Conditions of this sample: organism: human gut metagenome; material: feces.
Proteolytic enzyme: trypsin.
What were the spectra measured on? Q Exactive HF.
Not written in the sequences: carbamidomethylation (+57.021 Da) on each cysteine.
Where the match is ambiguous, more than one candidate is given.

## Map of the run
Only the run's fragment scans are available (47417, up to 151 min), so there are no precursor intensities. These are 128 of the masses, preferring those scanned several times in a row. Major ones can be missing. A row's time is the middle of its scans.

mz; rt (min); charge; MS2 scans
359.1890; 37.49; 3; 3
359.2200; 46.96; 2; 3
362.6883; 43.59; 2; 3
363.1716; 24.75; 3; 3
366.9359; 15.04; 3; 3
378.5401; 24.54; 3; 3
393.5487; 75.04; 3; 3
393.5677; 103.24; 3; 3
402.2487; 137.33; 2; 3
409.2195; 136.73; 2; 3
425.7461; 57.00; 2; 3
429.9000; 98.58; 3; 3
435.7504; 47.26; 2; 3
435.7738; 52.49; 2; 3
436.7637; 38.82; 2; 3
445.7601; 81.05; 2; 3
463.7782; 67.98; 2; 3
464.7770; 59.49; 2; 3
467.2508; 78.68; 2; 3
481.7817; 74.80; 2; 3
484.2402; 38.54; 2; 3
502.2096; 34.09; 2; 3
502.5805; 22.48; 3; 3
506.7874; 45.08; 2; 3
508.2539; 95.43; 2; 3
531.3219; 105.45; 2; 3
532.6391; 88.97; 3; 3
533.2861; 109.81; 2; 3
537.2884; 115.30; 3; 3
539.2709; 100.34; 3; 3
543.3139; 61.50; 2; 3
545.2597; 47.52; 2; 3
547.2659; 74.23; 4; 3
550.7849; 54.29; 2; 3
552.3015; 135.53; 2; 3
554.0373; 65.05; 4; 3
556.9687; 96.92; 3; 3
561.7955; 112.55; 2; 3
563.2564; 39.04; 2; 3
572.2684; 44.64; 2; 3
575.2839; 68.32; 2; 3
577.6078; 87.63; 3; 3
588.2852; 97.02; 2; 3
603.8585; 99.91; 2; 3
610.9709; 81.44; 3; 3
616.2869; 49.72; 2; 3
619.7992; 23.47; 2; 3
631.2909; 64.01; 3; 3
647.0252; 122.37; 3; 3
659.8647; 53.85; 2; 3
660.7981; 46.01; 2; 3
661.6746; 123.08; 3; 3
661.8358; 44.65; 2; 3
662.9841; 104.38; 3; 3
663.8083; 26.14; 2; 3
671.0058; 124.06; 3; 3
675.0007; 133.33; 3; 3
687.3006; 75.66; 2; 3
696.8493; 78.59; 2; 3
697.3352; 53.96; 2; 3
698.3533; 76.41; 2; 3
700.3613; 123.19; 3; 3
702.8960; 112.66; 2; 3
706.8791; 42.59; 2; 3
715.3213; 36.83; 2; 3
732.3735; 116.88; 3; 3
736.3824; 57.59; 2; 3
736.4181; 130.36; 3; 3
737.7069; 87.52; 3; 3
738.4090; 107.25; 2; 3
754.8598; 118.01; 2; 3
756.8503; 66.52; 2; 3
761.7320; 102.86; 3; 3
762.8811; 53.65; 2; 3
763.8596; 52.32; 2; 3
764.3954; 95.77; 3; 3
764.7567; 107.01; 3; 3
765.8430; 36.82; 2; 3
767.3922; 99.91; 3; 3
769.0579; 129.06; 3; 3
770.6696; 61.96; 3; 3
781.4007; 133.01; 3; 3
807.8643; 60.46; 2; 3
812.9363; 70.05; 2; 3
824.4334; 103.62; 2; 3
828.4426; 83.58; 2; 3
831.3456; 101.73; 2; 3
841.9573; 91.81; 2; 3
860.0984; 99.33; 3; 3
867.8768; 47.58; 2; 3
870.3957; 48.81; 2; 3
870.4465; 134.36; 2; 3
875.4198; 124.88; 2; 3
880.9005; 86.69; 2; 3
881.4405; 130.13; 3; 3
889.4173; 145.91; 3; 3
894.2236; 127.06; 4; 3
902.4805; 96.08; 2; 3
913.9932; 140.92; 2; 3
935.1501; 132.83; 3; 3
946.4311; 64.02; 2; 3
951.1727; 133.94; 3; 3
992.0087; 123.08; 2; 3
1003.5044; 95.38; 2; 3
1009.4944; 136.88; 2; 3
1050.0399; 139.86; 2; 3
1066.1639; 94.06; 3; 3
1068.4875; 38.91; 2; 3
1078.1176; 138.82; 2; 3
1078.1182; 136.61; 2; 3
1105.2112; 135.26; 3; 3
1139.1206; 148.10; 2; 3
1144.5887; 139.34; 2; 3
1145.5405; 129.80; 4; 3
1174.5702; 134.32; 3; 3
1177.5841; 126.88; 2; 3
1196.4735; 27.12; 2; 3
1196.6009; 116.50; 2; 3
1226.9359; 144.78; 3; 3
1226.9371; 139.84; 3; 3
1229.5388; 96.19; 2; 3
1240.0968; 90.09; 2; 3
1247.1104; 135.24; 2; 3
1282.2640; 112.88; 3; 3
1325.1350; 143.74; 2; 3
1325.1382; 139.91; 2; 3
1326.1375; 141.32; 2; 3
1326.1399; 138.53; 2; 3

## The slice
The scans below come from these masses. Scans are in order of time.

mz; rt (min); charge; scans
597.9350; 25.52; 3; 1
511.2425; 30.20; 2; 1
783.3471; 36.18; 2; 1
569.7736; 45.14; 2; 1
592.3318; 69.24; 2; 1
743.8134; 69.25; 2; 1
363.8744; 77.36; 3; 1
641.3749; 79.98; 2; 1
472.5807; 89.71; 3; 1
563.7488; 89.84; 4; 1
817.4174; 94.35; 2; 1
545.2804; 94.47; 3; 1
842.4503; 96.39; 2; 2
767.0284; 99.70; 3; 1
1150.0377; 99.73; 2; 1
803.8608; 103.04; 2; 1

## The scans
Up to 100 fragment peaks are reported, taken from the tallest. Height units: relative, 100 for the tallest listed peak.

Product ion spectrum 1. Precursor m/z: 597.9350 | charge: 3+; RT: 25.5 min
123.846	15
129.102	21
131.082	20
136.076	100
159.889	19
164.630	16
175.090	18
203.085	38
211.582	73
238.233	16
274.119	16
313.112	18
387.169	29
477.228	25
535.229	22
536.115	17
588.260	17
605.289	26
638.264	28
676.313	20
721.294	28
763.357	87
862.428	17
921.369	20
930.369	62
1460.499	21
Peptide candidates:
#1 NGSHQNYEVSAQGGSEK (0.90)
Assignments:
477.228: y5
605.289: y6
763.357: y8
862.428: y9
638.264: b6
930.369: b8
129.102: y1-H2O
588.260: y6-NH3
136.076: immonium Y

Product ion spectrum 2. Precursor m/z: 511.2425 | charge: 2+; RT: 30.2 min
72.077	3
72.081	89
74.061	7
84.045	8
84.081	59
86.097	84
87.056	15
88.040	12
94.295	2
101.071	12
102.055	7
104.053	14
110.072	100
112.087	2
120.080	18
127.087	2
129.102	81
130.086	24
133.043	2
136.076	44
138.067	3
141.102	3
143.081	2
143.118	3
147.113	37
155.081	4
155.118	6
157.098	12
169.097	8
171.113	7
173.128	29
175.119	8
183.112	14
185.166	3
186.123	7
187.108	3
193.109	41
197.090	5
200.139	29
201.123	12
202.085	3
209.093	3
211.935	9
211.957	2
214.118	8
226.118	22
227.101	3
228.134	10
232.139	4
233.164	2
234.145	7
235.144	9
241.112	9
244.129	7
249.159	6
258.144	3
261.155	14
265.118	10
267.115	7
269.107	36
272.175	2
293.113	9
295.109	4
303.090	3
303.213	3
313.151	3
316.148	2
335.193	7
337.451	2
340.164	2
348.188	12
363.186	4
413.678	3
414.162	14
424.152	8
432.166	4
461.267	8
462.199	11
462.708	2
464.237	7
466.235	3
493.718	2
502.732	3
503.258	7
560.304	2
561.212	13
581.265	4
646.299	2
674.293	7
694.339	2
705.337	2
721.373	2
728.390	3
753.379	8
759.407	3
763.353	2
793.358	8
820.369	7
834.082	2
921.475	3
Peptide candidates:
#1 HMYELSNK (0.98)
Assignments:
147.113: y1
261.155: y2
348.188: y3
461.267: y4
753.379: y6
269.107: b2
432.166: b3
561.212: b4
674.293: b5
129.102: y1-H2O
130.086: y1-NH3
244.129: y2-NH3
414.162: b3-H2O
241.112: a2
646.299: a5
502.732: p-NH3^2
424.152: int(MYE)
84.045: immonium E-H2O
84.081: immonium K-NH3
86.097: immonium L/I
87.056: immonium N
102.055: immonium E
104.053: immonium M
110.072: immonium H
136.076: immonium Y

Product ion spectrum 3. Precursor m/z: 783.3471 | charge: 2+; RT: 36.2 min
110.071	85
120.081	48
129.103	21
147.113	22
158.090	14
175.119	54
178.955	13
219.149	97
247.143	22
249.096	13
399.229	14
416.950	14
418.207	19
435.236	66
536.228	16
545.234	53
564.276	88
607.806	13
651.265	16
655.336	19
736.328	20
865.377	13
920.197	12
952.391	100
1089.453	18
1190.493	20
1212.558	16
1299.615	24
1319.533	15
Peptide candidates:
#1 FVETHSEGDEPYR (0.99)
Assignments:
175.119: y1
435.236: y3
564.276: y4
736.328: y6
865.377: y7
952.391: y8
1089.453: y9
545.234: y9^2
1190.493: y10
1319.533: y11
247.143: b2
158.090: y1-NH3
418.207: y3-NH3
536.228: y9-H2O^2
651.265: y11-H2O^2
219.149: a2
110.071: immonium H
120.081: immonium F

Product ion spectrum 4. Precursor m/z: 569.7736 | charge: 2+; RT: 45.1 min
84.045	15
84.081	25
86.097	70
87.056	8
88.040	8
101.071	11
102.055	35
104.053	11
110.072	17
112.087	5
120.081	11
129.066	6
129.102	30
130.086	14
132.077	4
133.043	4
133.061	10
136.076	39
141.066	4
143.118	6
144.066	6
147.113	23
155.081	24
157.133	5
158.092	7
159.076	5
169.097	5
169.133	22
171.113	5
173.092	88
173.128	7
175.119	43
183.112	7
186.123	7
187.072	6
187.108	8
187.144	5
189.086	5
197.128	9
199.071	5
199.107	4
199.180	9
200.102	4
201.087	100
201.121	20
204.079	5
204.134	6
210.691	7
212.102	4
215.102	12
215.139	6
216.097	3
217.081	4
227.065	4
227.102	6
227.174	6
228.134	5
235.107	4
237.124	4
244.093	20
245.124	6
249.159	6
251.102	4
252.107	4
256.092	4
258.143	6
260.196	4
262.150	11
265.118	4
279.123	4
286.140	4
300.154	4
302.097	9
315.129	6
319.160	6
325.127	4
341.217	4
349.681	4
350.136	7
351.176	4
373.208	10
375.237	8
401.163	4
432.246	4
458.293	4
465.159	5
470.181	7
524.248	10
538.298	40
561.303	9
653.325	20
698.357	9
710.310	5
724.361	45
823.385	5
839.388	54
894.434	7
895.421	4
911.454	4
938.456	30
Peptide candidates:
#1 AEVDADYISR (0.99)
Assignments:
175.119: y1
262.150: y2
375.237: y3
538.298: y4
653.325: y5
724.361: y6
839.388: y7
938.456: y8
201.087: b2
300.154: b3
158.092: y1-NH3
245.124: y2-NH3
173.092: a2
159.076: int(DA-CO)
187.072: int(DA)
187.108: int(VD-CO)
215.102: int(VD)
286.140: int(VDA)
302.097: int(DAD)
350.136: int(ADY)
401.163: int(VDAD)
465.159: int(DADY)
84.045: immonium E-H2O
86.097: immonium L/I
88.040: immonium D
102.055: immonium E
112.087: immonium R-NH3
136.076: immonium Y

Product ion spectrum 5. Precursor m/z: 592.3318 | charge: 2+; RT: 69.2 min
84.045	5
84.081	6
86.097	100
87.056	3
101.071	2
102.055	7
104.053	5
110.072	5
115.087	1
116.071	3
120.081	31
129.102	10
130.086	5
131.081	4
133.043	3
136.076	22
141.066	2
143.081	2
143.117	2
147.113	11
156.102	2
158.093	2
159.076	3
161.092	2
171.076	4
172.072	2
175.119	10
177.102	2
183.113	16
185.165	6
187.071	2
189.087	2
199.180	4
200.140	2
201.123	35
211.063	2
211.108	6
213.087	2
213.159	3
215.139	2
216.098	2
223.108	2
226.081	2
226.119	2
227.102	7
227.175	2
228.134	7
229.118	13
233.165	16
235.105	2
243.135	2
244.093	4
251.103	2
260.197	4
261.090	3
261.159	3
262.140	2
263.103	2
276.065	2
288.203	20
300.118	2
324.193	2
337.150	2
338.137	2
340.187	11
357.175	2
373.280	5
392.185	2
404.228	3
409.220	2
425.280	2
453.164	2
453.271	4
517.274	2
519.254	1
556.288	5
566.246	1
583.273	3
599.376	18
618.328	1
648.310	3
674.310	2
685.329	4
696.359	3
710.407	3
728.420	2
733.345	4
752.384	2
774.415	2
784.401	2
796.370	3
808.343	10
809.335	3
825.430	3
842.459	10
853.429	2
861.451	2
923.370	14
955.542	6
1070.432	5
Peptide candidates:
#1 EVINEPELLK (0.99)
Assignments:
147.113: y1
260.197: y2
373.280: y3
599.376: y5
728.420: y6
842.459: y7
955.542: y8
229.118: b2
129.102: y1-H2O
130.086: y1-NH3
710.407: y6-H2O
825.430: y7-NH3
211.108: b2-H2O
324.193: b3-H2O
102.055: a1
201.123: a2
340.187: int(PEL)
357.175: int(INE)
453.271: int(PELL)
84.045: immonium E-H2O
84.081: immonium K-NH3
86.097: immonium L/I
87.056: immonium N

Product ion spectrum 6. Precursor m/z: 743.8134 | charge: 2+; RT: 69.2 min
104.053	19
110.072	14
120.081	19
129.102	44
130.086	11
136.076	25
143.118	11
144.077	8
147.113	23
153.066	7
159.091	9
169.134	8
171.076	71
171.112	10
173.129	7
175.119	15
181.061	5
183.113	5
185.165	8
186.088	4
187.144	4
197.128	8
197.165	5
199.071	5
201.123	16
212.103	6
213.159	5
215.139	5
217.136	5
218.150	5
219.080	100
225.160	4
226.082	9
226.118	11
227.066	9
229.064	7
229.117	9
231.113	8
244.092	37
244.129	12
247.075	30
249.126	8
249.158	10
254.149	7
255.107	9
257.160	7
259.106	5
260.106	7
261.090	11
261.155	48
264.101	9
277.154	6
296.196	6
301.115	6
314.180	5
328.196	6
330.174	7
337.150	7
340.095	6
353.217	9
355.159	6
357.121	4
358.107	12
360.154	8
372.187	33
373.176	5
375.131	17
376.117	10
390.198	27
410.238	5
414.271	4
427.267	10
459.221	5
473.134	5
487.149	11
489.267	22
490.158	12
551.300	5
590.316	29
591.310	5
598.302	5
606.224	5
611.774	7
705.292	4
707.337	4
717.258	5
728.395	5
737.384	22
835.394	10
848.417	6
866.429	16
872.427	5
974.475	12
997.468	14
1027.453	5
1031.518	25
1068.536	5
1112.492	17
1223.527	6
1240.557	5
Peptide candidates:
#1 DMQDMEFTVENK (0.99)
Assignments:
147.113: y1
261.155: y2
390.198: y3
489.267: y4
590.316: y5
737.384: y6
866.429: y7
997.468: y8
1112.492: y9
1240.557: y10
247.075: b2
375.131: b3
490.158: b4
129.102: y1-H2O
130.086: y1-NH3
244.129: y2-NH3
372.187: y3-H2O
373.176: y3-NH3
848.417: y7-H2O
1223.527: y10-NH3
611.774: y10-H2O^2
229.064: b2-H2O
357.121: b3-H2O
358.107: b3-NH3
473.134: b4-NH3
219.080: a2
173.129: int(TV-CO)
183.113: int(TV-H2O)
201.123: int(TV)
229.117: int(VE)
231.113: int(FT-H2O)
244.092: int(QD)
249.126: int(FT)
260.106: int(MQ)
261.090: int(ME)
376.117: int(DME)
104.053: immonium M
120.081: immonium F

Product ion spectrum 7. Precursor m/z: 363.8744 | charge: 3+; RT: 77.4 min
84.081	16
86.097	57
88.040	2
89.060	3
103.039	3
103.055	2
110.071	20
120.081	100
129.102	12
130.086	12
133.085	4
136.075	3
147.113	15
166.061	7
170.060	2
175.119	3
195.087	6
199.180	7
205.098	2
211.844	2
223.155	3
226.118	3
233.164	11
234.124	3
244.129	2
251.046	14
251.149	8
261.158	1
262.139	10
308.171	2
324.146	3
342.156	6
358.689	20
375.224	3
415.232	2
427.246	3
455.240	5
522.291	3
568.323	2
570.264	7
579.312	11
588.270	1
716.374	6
Peptide candidates:
#1 FIIHGFIDK (0.99)
Assignments:
147.113: y1
262.139: y2
375.224: y3
522.291: y4
579.312: y5
716.374: y6
358.689: y6^2
415.232: y7^2
261.158: b2
568.323: b5
129.102: y1-H2O
130.086: y1-NH3
244.129: y2-H2O
233.164: a2
195.087: int(HG)
205.098: int(GF)
223.155: int(IH-CO)
251.149: int(IH)
308.171: int(IHG)
342.156: int(HGF)
455.240: int(IHGF)
84.081: immonium K-NH3
86.097: immonium L/I
88.040: immonium D
110.071: immonium H
120.081: immonium F

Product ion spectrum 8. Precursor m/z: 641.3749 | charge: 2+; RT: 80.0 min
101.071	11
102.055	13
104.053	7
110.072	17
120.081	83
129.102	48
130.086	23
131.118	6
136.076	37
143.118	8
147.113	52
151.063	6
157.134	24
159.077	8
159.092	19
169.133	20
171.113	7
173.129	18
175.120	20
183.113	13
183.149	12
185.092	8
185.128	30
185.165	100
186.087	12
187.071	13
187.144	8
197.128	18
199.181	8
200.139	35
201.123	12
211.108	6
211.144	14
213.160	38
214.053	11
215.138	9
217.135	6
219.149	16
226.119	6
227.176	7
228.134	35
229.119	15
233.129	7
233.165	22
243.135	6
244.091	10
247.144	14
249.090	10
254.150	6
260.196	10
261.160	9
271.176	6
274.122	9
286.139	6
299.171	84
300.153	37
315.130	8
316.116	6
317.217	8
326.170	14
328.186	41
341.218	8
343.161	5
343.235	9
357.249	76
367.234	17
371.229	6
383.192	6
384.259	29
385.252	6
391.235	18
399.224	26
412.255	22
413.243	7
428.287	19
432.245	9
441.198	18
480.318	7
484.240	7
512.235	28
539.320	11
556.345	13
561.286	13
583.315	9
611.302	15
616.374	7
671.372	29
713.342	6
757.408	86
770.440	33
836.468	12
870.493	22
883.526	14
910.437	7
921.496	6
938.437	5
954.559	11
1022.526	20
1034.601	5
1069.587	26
Peptide candidates:
#1 VLDALVDQAPLK (0.99)
Assignments:
147.113: y1
260.196: y2
357.249: y3
428.287: y4
556.345: y5
671.372: y6
770.440: y7
883.526: y8
954.559: y9
1069.587: y10
213.160: b2
328.186: b3
399.224: b4
129.102: y1-H2O
130.086: y1-NH3
539.320: y5-NH3
185.165: a2
371.229: a4
300.153: int(LDA)
315.130: int(DQA)
343.161: int(VDQ)
101.071: immonium Q

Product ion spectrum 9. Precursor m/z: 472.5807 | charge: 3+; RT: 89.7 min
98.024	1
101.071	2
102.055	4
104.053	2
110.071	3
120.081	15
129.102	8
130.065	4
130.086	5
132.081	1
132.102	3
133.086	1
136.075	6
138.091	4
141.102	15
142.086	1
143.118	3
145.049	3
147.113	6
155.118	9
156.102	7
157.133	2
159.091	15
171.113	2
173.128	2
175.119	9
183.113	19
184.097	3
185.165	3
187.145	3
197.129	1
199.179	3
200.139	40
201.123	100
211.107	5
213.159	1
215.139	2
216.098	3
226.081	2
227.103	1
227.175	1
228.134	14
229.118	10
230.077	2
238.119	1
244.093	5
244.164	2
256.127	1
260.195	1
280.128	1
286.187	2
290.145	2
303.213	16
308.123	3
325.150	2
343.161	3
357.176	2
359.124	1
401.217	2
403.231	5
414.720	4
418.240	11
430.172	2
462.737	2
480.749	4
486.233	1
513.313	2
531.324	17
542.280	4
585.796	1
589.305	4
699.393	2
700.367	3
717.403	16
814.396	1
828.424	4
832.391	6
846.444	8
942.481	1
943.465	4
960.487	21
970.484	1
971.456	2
Peptide candidates:
#1 DLNINEWIDRK (0.99)
Assignments:
147.113: y1
303.213: y2
418.240: y3
531.324: y4
717.403: y5
846.444: y6
960.487: y7
480.749: y7^2
229.118: b2
343.161: b3
129.102: y1-H2O
130.086: y1-NH3
286.187: y2-NH3
401.217: y3-NH3
513.313: y4-H2O
699.393: y5-H2O
414.720: y6-H2O^2
942.481: y7-H2O
943.465: y7-NH3
585.796: y9-NH3^2
211.107: b2-H2O
325.150: b3-H2O
201.123: a2
200.139: int(LN-CO)
216.098: int(NE-CO)
226.081: int(NE-H2O)
228.134: int(LN)
244.093: int(NE)
357.176: int(INE)
430.172: int(NEW)
102.055: immonium E
159.091: immonium W

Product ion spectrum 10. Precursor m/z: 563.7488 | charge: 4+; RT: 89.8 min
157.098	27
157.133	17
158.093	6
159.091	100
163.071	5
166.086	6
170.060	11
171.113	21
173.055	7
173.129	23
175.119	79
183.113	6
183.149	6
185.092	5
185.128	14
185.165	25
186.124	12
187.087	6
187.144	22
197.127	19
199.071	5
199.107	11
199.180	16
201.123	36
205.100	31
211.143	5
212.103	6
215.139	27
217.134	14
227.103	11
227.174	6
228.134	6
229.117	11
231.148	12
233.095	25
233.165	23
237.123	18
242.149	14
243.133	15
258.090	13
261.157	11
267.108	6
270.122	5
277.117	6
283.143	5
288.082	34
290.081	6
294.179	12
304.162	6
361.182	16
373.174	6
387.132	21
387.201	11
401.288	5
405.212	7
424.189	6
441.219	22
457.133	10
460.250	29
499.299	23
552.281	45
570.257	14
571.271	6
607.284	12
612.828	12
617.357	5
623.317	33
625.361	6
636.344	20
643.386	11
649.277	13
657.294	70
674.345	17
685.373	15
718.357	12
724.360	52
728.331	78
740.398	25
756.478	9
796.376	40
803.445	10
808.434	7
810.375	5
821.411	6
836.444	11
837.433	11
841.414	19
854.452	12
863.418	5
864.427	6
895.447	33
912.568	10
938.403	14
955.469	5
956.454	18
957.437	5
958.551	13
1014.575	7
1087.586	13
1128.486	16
Peptide candidates:
#1 KFEFPCEWGDDLASEHER (0.99)
Assignments:
175.119: y1
304.162: y2
441.219: y3
570.257: y4
657.294: y5
728.331: y6
841.414: y7
1128.486: y10
405.212: b3
552.281: b4
938.403: b7
158.093: y1-NH3
424.189: y3-NH3
277.117: y4-NH3^2
649.277: y11-NH3^2
387.201: b3-H2O
288.082: int(GDD)
387.132: int(PCE)
159.091: immonium W

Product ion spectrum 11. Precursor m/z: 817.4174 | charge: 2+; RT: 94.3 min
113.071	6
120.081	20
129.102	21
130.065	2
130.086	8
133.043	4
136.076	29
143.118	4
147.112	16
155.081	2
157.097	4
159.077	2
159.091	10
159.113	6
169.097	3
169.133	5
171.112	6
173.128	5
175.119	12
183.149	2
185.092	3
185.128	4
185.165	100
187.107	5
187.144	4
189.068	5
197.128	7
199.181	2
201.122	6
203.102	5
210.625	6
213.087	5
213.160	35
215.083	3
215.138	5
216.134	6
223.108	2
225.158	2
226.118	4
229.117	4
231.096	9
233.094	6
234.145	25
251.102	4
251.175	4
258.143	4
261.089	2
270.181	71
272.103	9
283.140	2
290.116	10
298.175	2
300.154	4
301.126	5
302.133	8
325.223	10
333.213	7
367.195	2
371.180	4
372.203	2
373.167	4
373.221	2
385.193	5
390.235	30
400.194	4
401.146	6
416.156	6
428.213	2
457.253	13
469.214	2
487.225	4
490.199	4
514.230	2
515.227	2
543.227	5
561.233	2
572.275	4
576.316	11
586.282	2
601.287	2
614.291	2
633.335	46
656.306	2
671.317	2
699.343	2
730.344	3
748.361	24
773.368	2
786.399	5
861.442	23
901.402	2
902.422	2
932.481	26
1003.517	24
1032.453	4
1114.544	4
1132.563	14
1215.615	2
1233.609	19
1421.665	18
Peptide candidates:
#1 VIGMTEAALDGWGVSK (0.99)
Assignments:
147.112: y1
234.145: y2
333.213: y3
390.235: y4
576.316: y5
633.335: y6
748.361: y7
861.442: y8
932.481: y9
1003.517: y10
1132.563: y11
1233.609: y12
1421.665: y14
213.160: b2
270.181: b3
129.102: y1-H2O
130.086: y1-NH3
216.134: y2-H2O
730.344: y7-H2O
1114.544: y11-H2O
185.165: a2
143.118: int(IG-CO)
157.097: int(GV)
159.113: int(VS-CO)
169.097: int(VS-H2O)
171.112: int(IG)
185.128: int(AL)
187.107: int(VS)
189.068: int(GM)
201.122: int(LD-CO)
203.102: int(TE-CO)
213.087: int(TE-H2O)
215.083: int(MT-H2O)
229.117: int(LD)
231.096: int(TE)
233.094: int(MT)
272.103: int(GMT-H2O)
290.116: int(GMT)
300.154: int(ALD)
301.126: int(GWG)
302.133: int(TEA)
400.194: int(GWGV)
416.156: int(DGWG)
159.091: immonium W

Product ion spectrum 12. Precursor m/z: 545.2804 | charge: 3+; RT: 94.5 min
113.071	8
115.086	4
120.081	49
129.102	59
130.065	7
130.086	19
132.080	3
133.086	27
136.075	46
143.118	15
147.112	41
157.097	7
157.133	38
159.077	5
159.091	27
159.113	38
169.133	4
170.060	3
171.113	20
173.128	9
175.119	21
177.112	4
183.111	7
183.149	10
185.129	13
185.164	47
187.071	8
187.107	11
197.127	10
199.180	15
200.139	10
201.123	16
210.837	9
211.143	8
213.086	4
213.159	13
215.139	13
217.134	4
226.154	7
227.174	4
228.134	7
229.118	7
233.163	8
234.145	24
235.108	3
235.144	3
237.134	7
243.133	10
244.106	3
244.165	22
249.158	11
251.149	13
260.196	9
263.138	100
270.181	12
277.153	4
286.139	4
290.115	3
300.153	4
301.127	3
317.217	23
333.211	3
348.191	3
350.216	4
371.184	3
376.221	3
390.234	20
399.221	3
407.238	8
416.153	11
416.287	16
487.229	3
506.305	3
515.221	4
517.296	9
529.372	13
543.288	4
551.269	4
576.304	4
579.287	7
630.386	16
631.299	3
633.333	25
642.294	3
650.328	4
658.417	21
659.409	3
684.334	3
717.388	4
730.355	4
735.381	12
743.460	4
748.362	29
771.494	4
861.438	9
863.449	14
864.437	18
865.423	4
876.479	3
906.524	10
The same neutral mass as scan 11, in a different charge state and at about the same time. The peaks in common include scan 11's y1, y2, y3, y4, y5, y6, y7 and y8.
Peptide candidates:
#1 VIGMTEAALDGWGVSK (0.99)
Assignments:
147.112: y1
234.145: y2
333.211: y3
390.234: y4
576.304: y5
633.333: y6
748.362: y7
861.438: y8
213.159: b2
270.181: b3
129.102: y1-H2O
130.086: y1-NH3
187.107: y4-NH3^2
730.355: y7-H2O
684.334: b7-H2O
185.164: a2
286.139: int(LDG)
290.115: int(GMT)
300.153: int(ALD)
301.127: int(GWG)
416.153: int(DGWG)
159.091: immonium W

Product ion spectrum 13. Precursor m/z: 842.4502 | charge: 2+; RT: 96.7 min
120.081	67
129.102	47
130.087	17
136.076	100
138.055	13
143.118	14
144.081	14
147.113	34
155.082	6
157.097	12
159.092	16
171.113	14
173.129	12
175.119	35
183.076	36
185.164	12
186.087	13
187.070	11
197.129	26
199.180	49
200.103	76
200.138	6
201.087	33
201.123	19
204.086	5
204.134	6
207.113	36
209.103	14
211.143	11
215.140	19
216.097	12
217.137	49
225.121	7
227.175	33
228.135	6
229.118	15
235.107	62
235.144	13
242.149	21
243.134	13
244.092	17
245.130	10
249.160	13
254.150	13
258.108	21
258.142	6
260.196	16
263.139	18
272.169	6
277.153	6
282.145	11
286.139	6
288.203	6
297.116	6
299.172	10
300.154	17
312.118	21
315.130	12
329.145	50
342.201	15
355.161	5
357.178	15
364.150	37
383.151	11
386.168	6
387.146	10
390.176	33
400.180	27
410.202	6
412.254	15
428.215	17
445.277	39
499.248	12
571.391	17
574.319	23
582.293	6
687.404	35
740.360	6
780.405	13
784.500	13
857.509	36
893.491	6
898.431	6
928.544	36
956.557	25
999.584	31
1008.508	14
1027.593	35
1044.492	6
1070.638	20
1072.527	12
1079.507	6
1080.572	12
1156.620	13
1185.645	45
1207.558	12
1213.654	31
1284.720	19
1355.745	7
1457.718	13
Peptide candidates:
#1 AQEAVDAAAGILEGQLK (0.50)
#2 AQEAVDAAAGILEGQIK (0.50)
These differ only by I and L, which have the same mass.
Assignments (top candidate):
147.113: y1
260.196: y2
445.277: y4
574.319: y5
687.404: y6
857.509: y8
928.544: y9
999.584: y10
1185.645: y12
1284.720: y13
1355.745: y14
200.103: b2
329.145: b3
400.180: b4
499.248: b5
129.102: y1-H2O
130.087: y1-NH3
183.076: b2-NH3
312.118: b3-NH3
383.151: b4-NH3
242.149: int(AGI)
258.108: int(DAA)
282.145: int(EAV-H2O)
286.139: int(AVD)
297.116: int(EGQ-H2O)
299.172: int(GQL)
300.154: int(EAV)
315.130: int(EGQ)
357.178: int(AVDA)
428.215: int(QEAV)

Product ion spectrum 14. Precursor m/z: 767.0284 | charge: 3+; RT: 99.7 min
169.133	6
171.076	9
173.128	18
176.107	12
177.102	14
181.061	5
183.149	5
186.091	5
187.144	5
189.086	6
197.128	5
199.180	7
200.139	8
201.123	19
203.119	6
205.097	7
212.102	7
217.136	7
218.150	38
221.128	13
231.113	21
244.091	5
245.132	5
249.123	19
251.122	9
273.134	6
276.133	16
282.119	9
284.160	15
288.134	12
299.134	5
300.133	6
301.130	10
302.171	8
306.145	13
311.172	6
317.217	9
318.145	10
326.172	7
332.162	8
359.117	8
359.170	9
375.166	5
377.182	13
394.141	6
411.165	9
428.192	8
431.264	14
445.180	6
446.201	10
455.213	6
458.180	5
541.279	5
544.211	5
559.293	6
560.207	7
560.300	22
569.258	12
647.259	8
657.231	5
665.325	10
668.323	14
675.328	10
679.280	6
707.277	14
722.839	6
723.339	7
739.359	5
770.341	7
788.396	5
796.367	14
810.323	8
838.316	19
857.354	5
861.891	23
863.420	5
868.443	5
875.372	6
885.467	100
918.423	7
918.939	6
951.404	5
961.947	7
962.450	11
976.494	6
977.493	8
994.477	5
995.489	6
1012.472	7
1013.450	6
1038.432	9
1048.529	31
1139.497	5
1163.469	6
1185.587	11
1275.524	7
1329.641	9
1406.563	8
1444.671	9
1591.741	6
Peptide candidates:
#1 AGFTSIMFDGSHYPIDENVAK (0.99)
Assignments:
218.150: y2
317.217: y3
431.264: y4
560.300: y5
675.328: y6
885.467: y8
1048.529: y9
1185.587: y10
1329.641: y12
665.325: y12^2
1444.671: y13
722.839: y13^2
1591.741: y14
796.367: y14^2
861.891: y15^2
961.947: y17^2
1012.472: y18^2
276.133: b3
377.182: b4
200.139: y2-H2O
201.123: y2-NH3
868.443: y8-NH3
359.170: b4-H2O
446.201: b5-H2O
559.293: b6-H2O
171.076: int(TS-H2O)
177.102: int(GF-CO)
189.086: int(TS)
205.097: int(GF)
217.136: int(IM-CO)
221.128: int(FT-CO)
231.113: int(FT-H2O)
244.091: int(EN)
245.132: int(IM)
249.123: int(FT)
273.134: int(HY-CO)
282.119: int(GSH)
284.160: int(TSI-H2O)
288.134: int(GFT-H2O)
301.130: int(HY)
302.171: int(TSI)
306.145: int(GFT)
326.172: int(PID)
332.162: int(SIM)
359.117: int(DEN)
394.141: int(MFD)
445.180: int(GSHY)
455.213: int(PIDE)
569.258: int(PIDEN)
668.323: int(PIDENV)
723.339: y13^2 iso1
962.450: y17^2 iso1

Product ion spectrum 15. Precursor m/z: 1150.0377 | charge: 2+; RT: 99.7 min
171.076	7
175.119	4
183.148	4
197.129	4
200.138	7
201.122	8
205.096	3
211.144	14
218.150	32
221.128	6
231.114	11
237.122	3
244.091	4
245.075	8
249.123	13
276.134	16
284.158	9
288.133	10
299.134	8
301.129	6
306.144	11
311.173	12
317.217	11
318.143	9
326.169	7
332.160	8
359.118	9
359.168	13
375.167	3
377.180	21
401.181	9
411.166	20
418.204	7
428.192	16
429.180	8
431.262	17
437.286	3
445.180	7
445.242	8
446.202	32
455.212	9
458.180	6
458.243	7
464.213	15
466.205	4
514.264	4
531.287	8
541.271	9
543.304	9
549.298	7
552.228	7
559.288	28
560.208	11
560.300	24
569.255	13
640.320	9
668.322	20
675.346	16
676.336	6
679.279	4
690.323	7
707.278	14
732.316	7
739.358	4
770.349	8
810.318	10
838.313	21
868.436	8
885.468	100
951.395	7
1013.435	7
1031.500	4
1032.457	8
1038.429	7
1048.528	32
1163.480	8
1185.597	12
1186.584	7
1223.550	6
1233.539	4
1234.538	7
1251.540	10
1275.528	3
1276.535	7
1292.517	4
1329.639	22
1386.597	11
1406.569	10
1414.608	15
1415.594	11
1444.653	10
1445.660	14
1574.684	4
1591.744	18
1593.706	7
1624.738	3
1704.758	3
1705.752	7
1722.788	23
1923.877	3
The same neutral mass as scan 14, in a different charge state and at about the same time. The peaks in common include that scan's y4, y5, y8, y9, y10, y12, y13 and y14.
Peptide candidates:
#1 AGFTSIMFDGSHYPIDENVAK (0.99)
Assignments:
218.150: y2
317.217: y3
431.262: y4
560.300: y5
885.468: y8
1048.528: y9
1185.597: y10
1329.639: y12
1444.653: y13
1591.744: y14
1722.788: y15
276.134: b3
377.180: b4
464.213: b5
1251.540: b12
1414.608: b13
1624.738: b15
200.138: y2-H2O
201.122: y2-NH3
868.436: y8-NH3
1031.500: y9-NH3
1574.684: y14-NH3
1704.758: y15-H2O
1705.752: y15-NH3
359.168: b4-H2O
446.202: b5-H2O
559.288: b6-H2O
690.323: b7-H2O
1233.539: b12-H2O
1032.457: b19-H2O^2
1223.550: a12
183.148: int(PI-CO)
205.096: int(GF)
211.144: int(PI)
221.128: int(FT-CO)
231.114: int(FT-H2O)
244.091: int(EN)
245.075: int(DE)
249.123: int(FT)
288.133: int(GFT-H2O)
301.129: int(HY)
306.144: int(GFT)
326.169: int(PID)
359.118: int(DEN)
445.180: int(GSHY)
455.212: int(PIDE)
569.255: int(PIDEN)
668.322: int(PIDENV)
1445.660: y13 iso1

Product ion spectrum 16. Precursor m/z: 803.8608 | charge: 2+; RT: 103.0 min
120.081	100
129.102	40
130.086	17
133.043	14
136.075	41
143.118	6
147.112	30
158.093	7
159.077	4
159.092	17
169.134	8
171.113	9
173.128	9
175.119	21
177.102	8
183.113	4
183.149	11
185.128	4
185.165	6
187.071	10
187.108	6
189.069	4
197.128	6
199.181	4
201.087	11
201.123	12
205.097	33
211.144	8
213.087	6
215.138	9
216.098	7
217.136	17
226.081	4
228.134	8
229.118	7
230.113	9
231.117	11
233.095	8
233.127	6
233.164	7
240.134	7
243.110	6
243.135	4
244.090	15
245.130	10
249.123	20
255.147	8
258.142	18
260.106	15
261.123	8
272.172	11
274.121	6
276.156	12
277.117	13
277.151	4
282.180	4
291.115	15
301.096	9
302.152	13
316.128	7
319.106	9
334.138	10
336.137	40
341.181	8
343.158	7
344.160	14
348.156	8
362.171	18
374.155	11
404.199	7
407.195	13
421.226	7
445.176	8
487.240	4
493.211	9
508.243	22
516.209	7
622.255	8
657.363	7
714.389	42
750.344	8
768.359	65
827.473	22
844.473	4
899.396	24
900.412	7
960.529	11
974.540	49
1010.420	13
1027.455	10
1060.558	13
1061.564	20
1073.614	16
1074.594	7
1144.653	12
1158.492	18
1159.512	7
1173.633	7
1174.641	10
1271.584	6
Peptide candidates:
#1 FGMLMQMPYTMEK (0.99)
Assignments:
147.112: y1
276.156: y2
407.195: y3
508.243: y4
768.359: y6
899.396: y7
1027.455: y8
1158.492: y9
1271.584: y10
205.097: b2
336.137: b3
129.102: y1-H2O
130.086: y1-NH3
258.142: y2-H2O
750.344: y6-H2O
1010.420: y8-NH3
177.102: a2
302.152: int(GML)
344.160: int(PYT-H2O)
362.171: int(PYT)
493.211: int(MPYT)
622.255: int(PYTME)
120.081: immonium F
136.075: immonium Y

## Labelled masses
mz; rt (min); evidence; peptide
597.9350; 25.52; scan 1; NGSHQNYEVSAQGGSEK
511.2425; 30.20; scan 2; HMYELSNK
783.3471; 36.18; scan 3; FVETHSEGDEPYR
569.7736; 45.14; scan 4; AEVDADYISR
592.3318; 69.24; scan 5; EVINEPELLK
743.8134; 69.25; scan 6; DMQDMEFTVENK
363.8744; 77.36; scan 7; FIIHGFIDK
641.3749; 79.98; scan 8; VLDALVDQAPLK
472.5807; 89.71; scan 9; DLNINEWIDRK
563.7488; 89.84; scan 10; KFEFPCEWGDDLASEHER
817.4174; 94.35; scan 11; VIGMTEAALDGWGVSK
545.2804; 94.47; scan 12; VIGMTEAALDGWGVSK
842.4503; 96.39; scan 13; AQEAVDAAAGILEGQLK (I or L uncertain)
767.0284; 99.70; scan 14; AGFTSIMFDGSHYPIDENVAK
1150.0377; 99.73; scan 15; AGFTSIMFDGSHYPIDENVAK
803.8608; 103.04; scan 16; FGMLMQMPYTMEK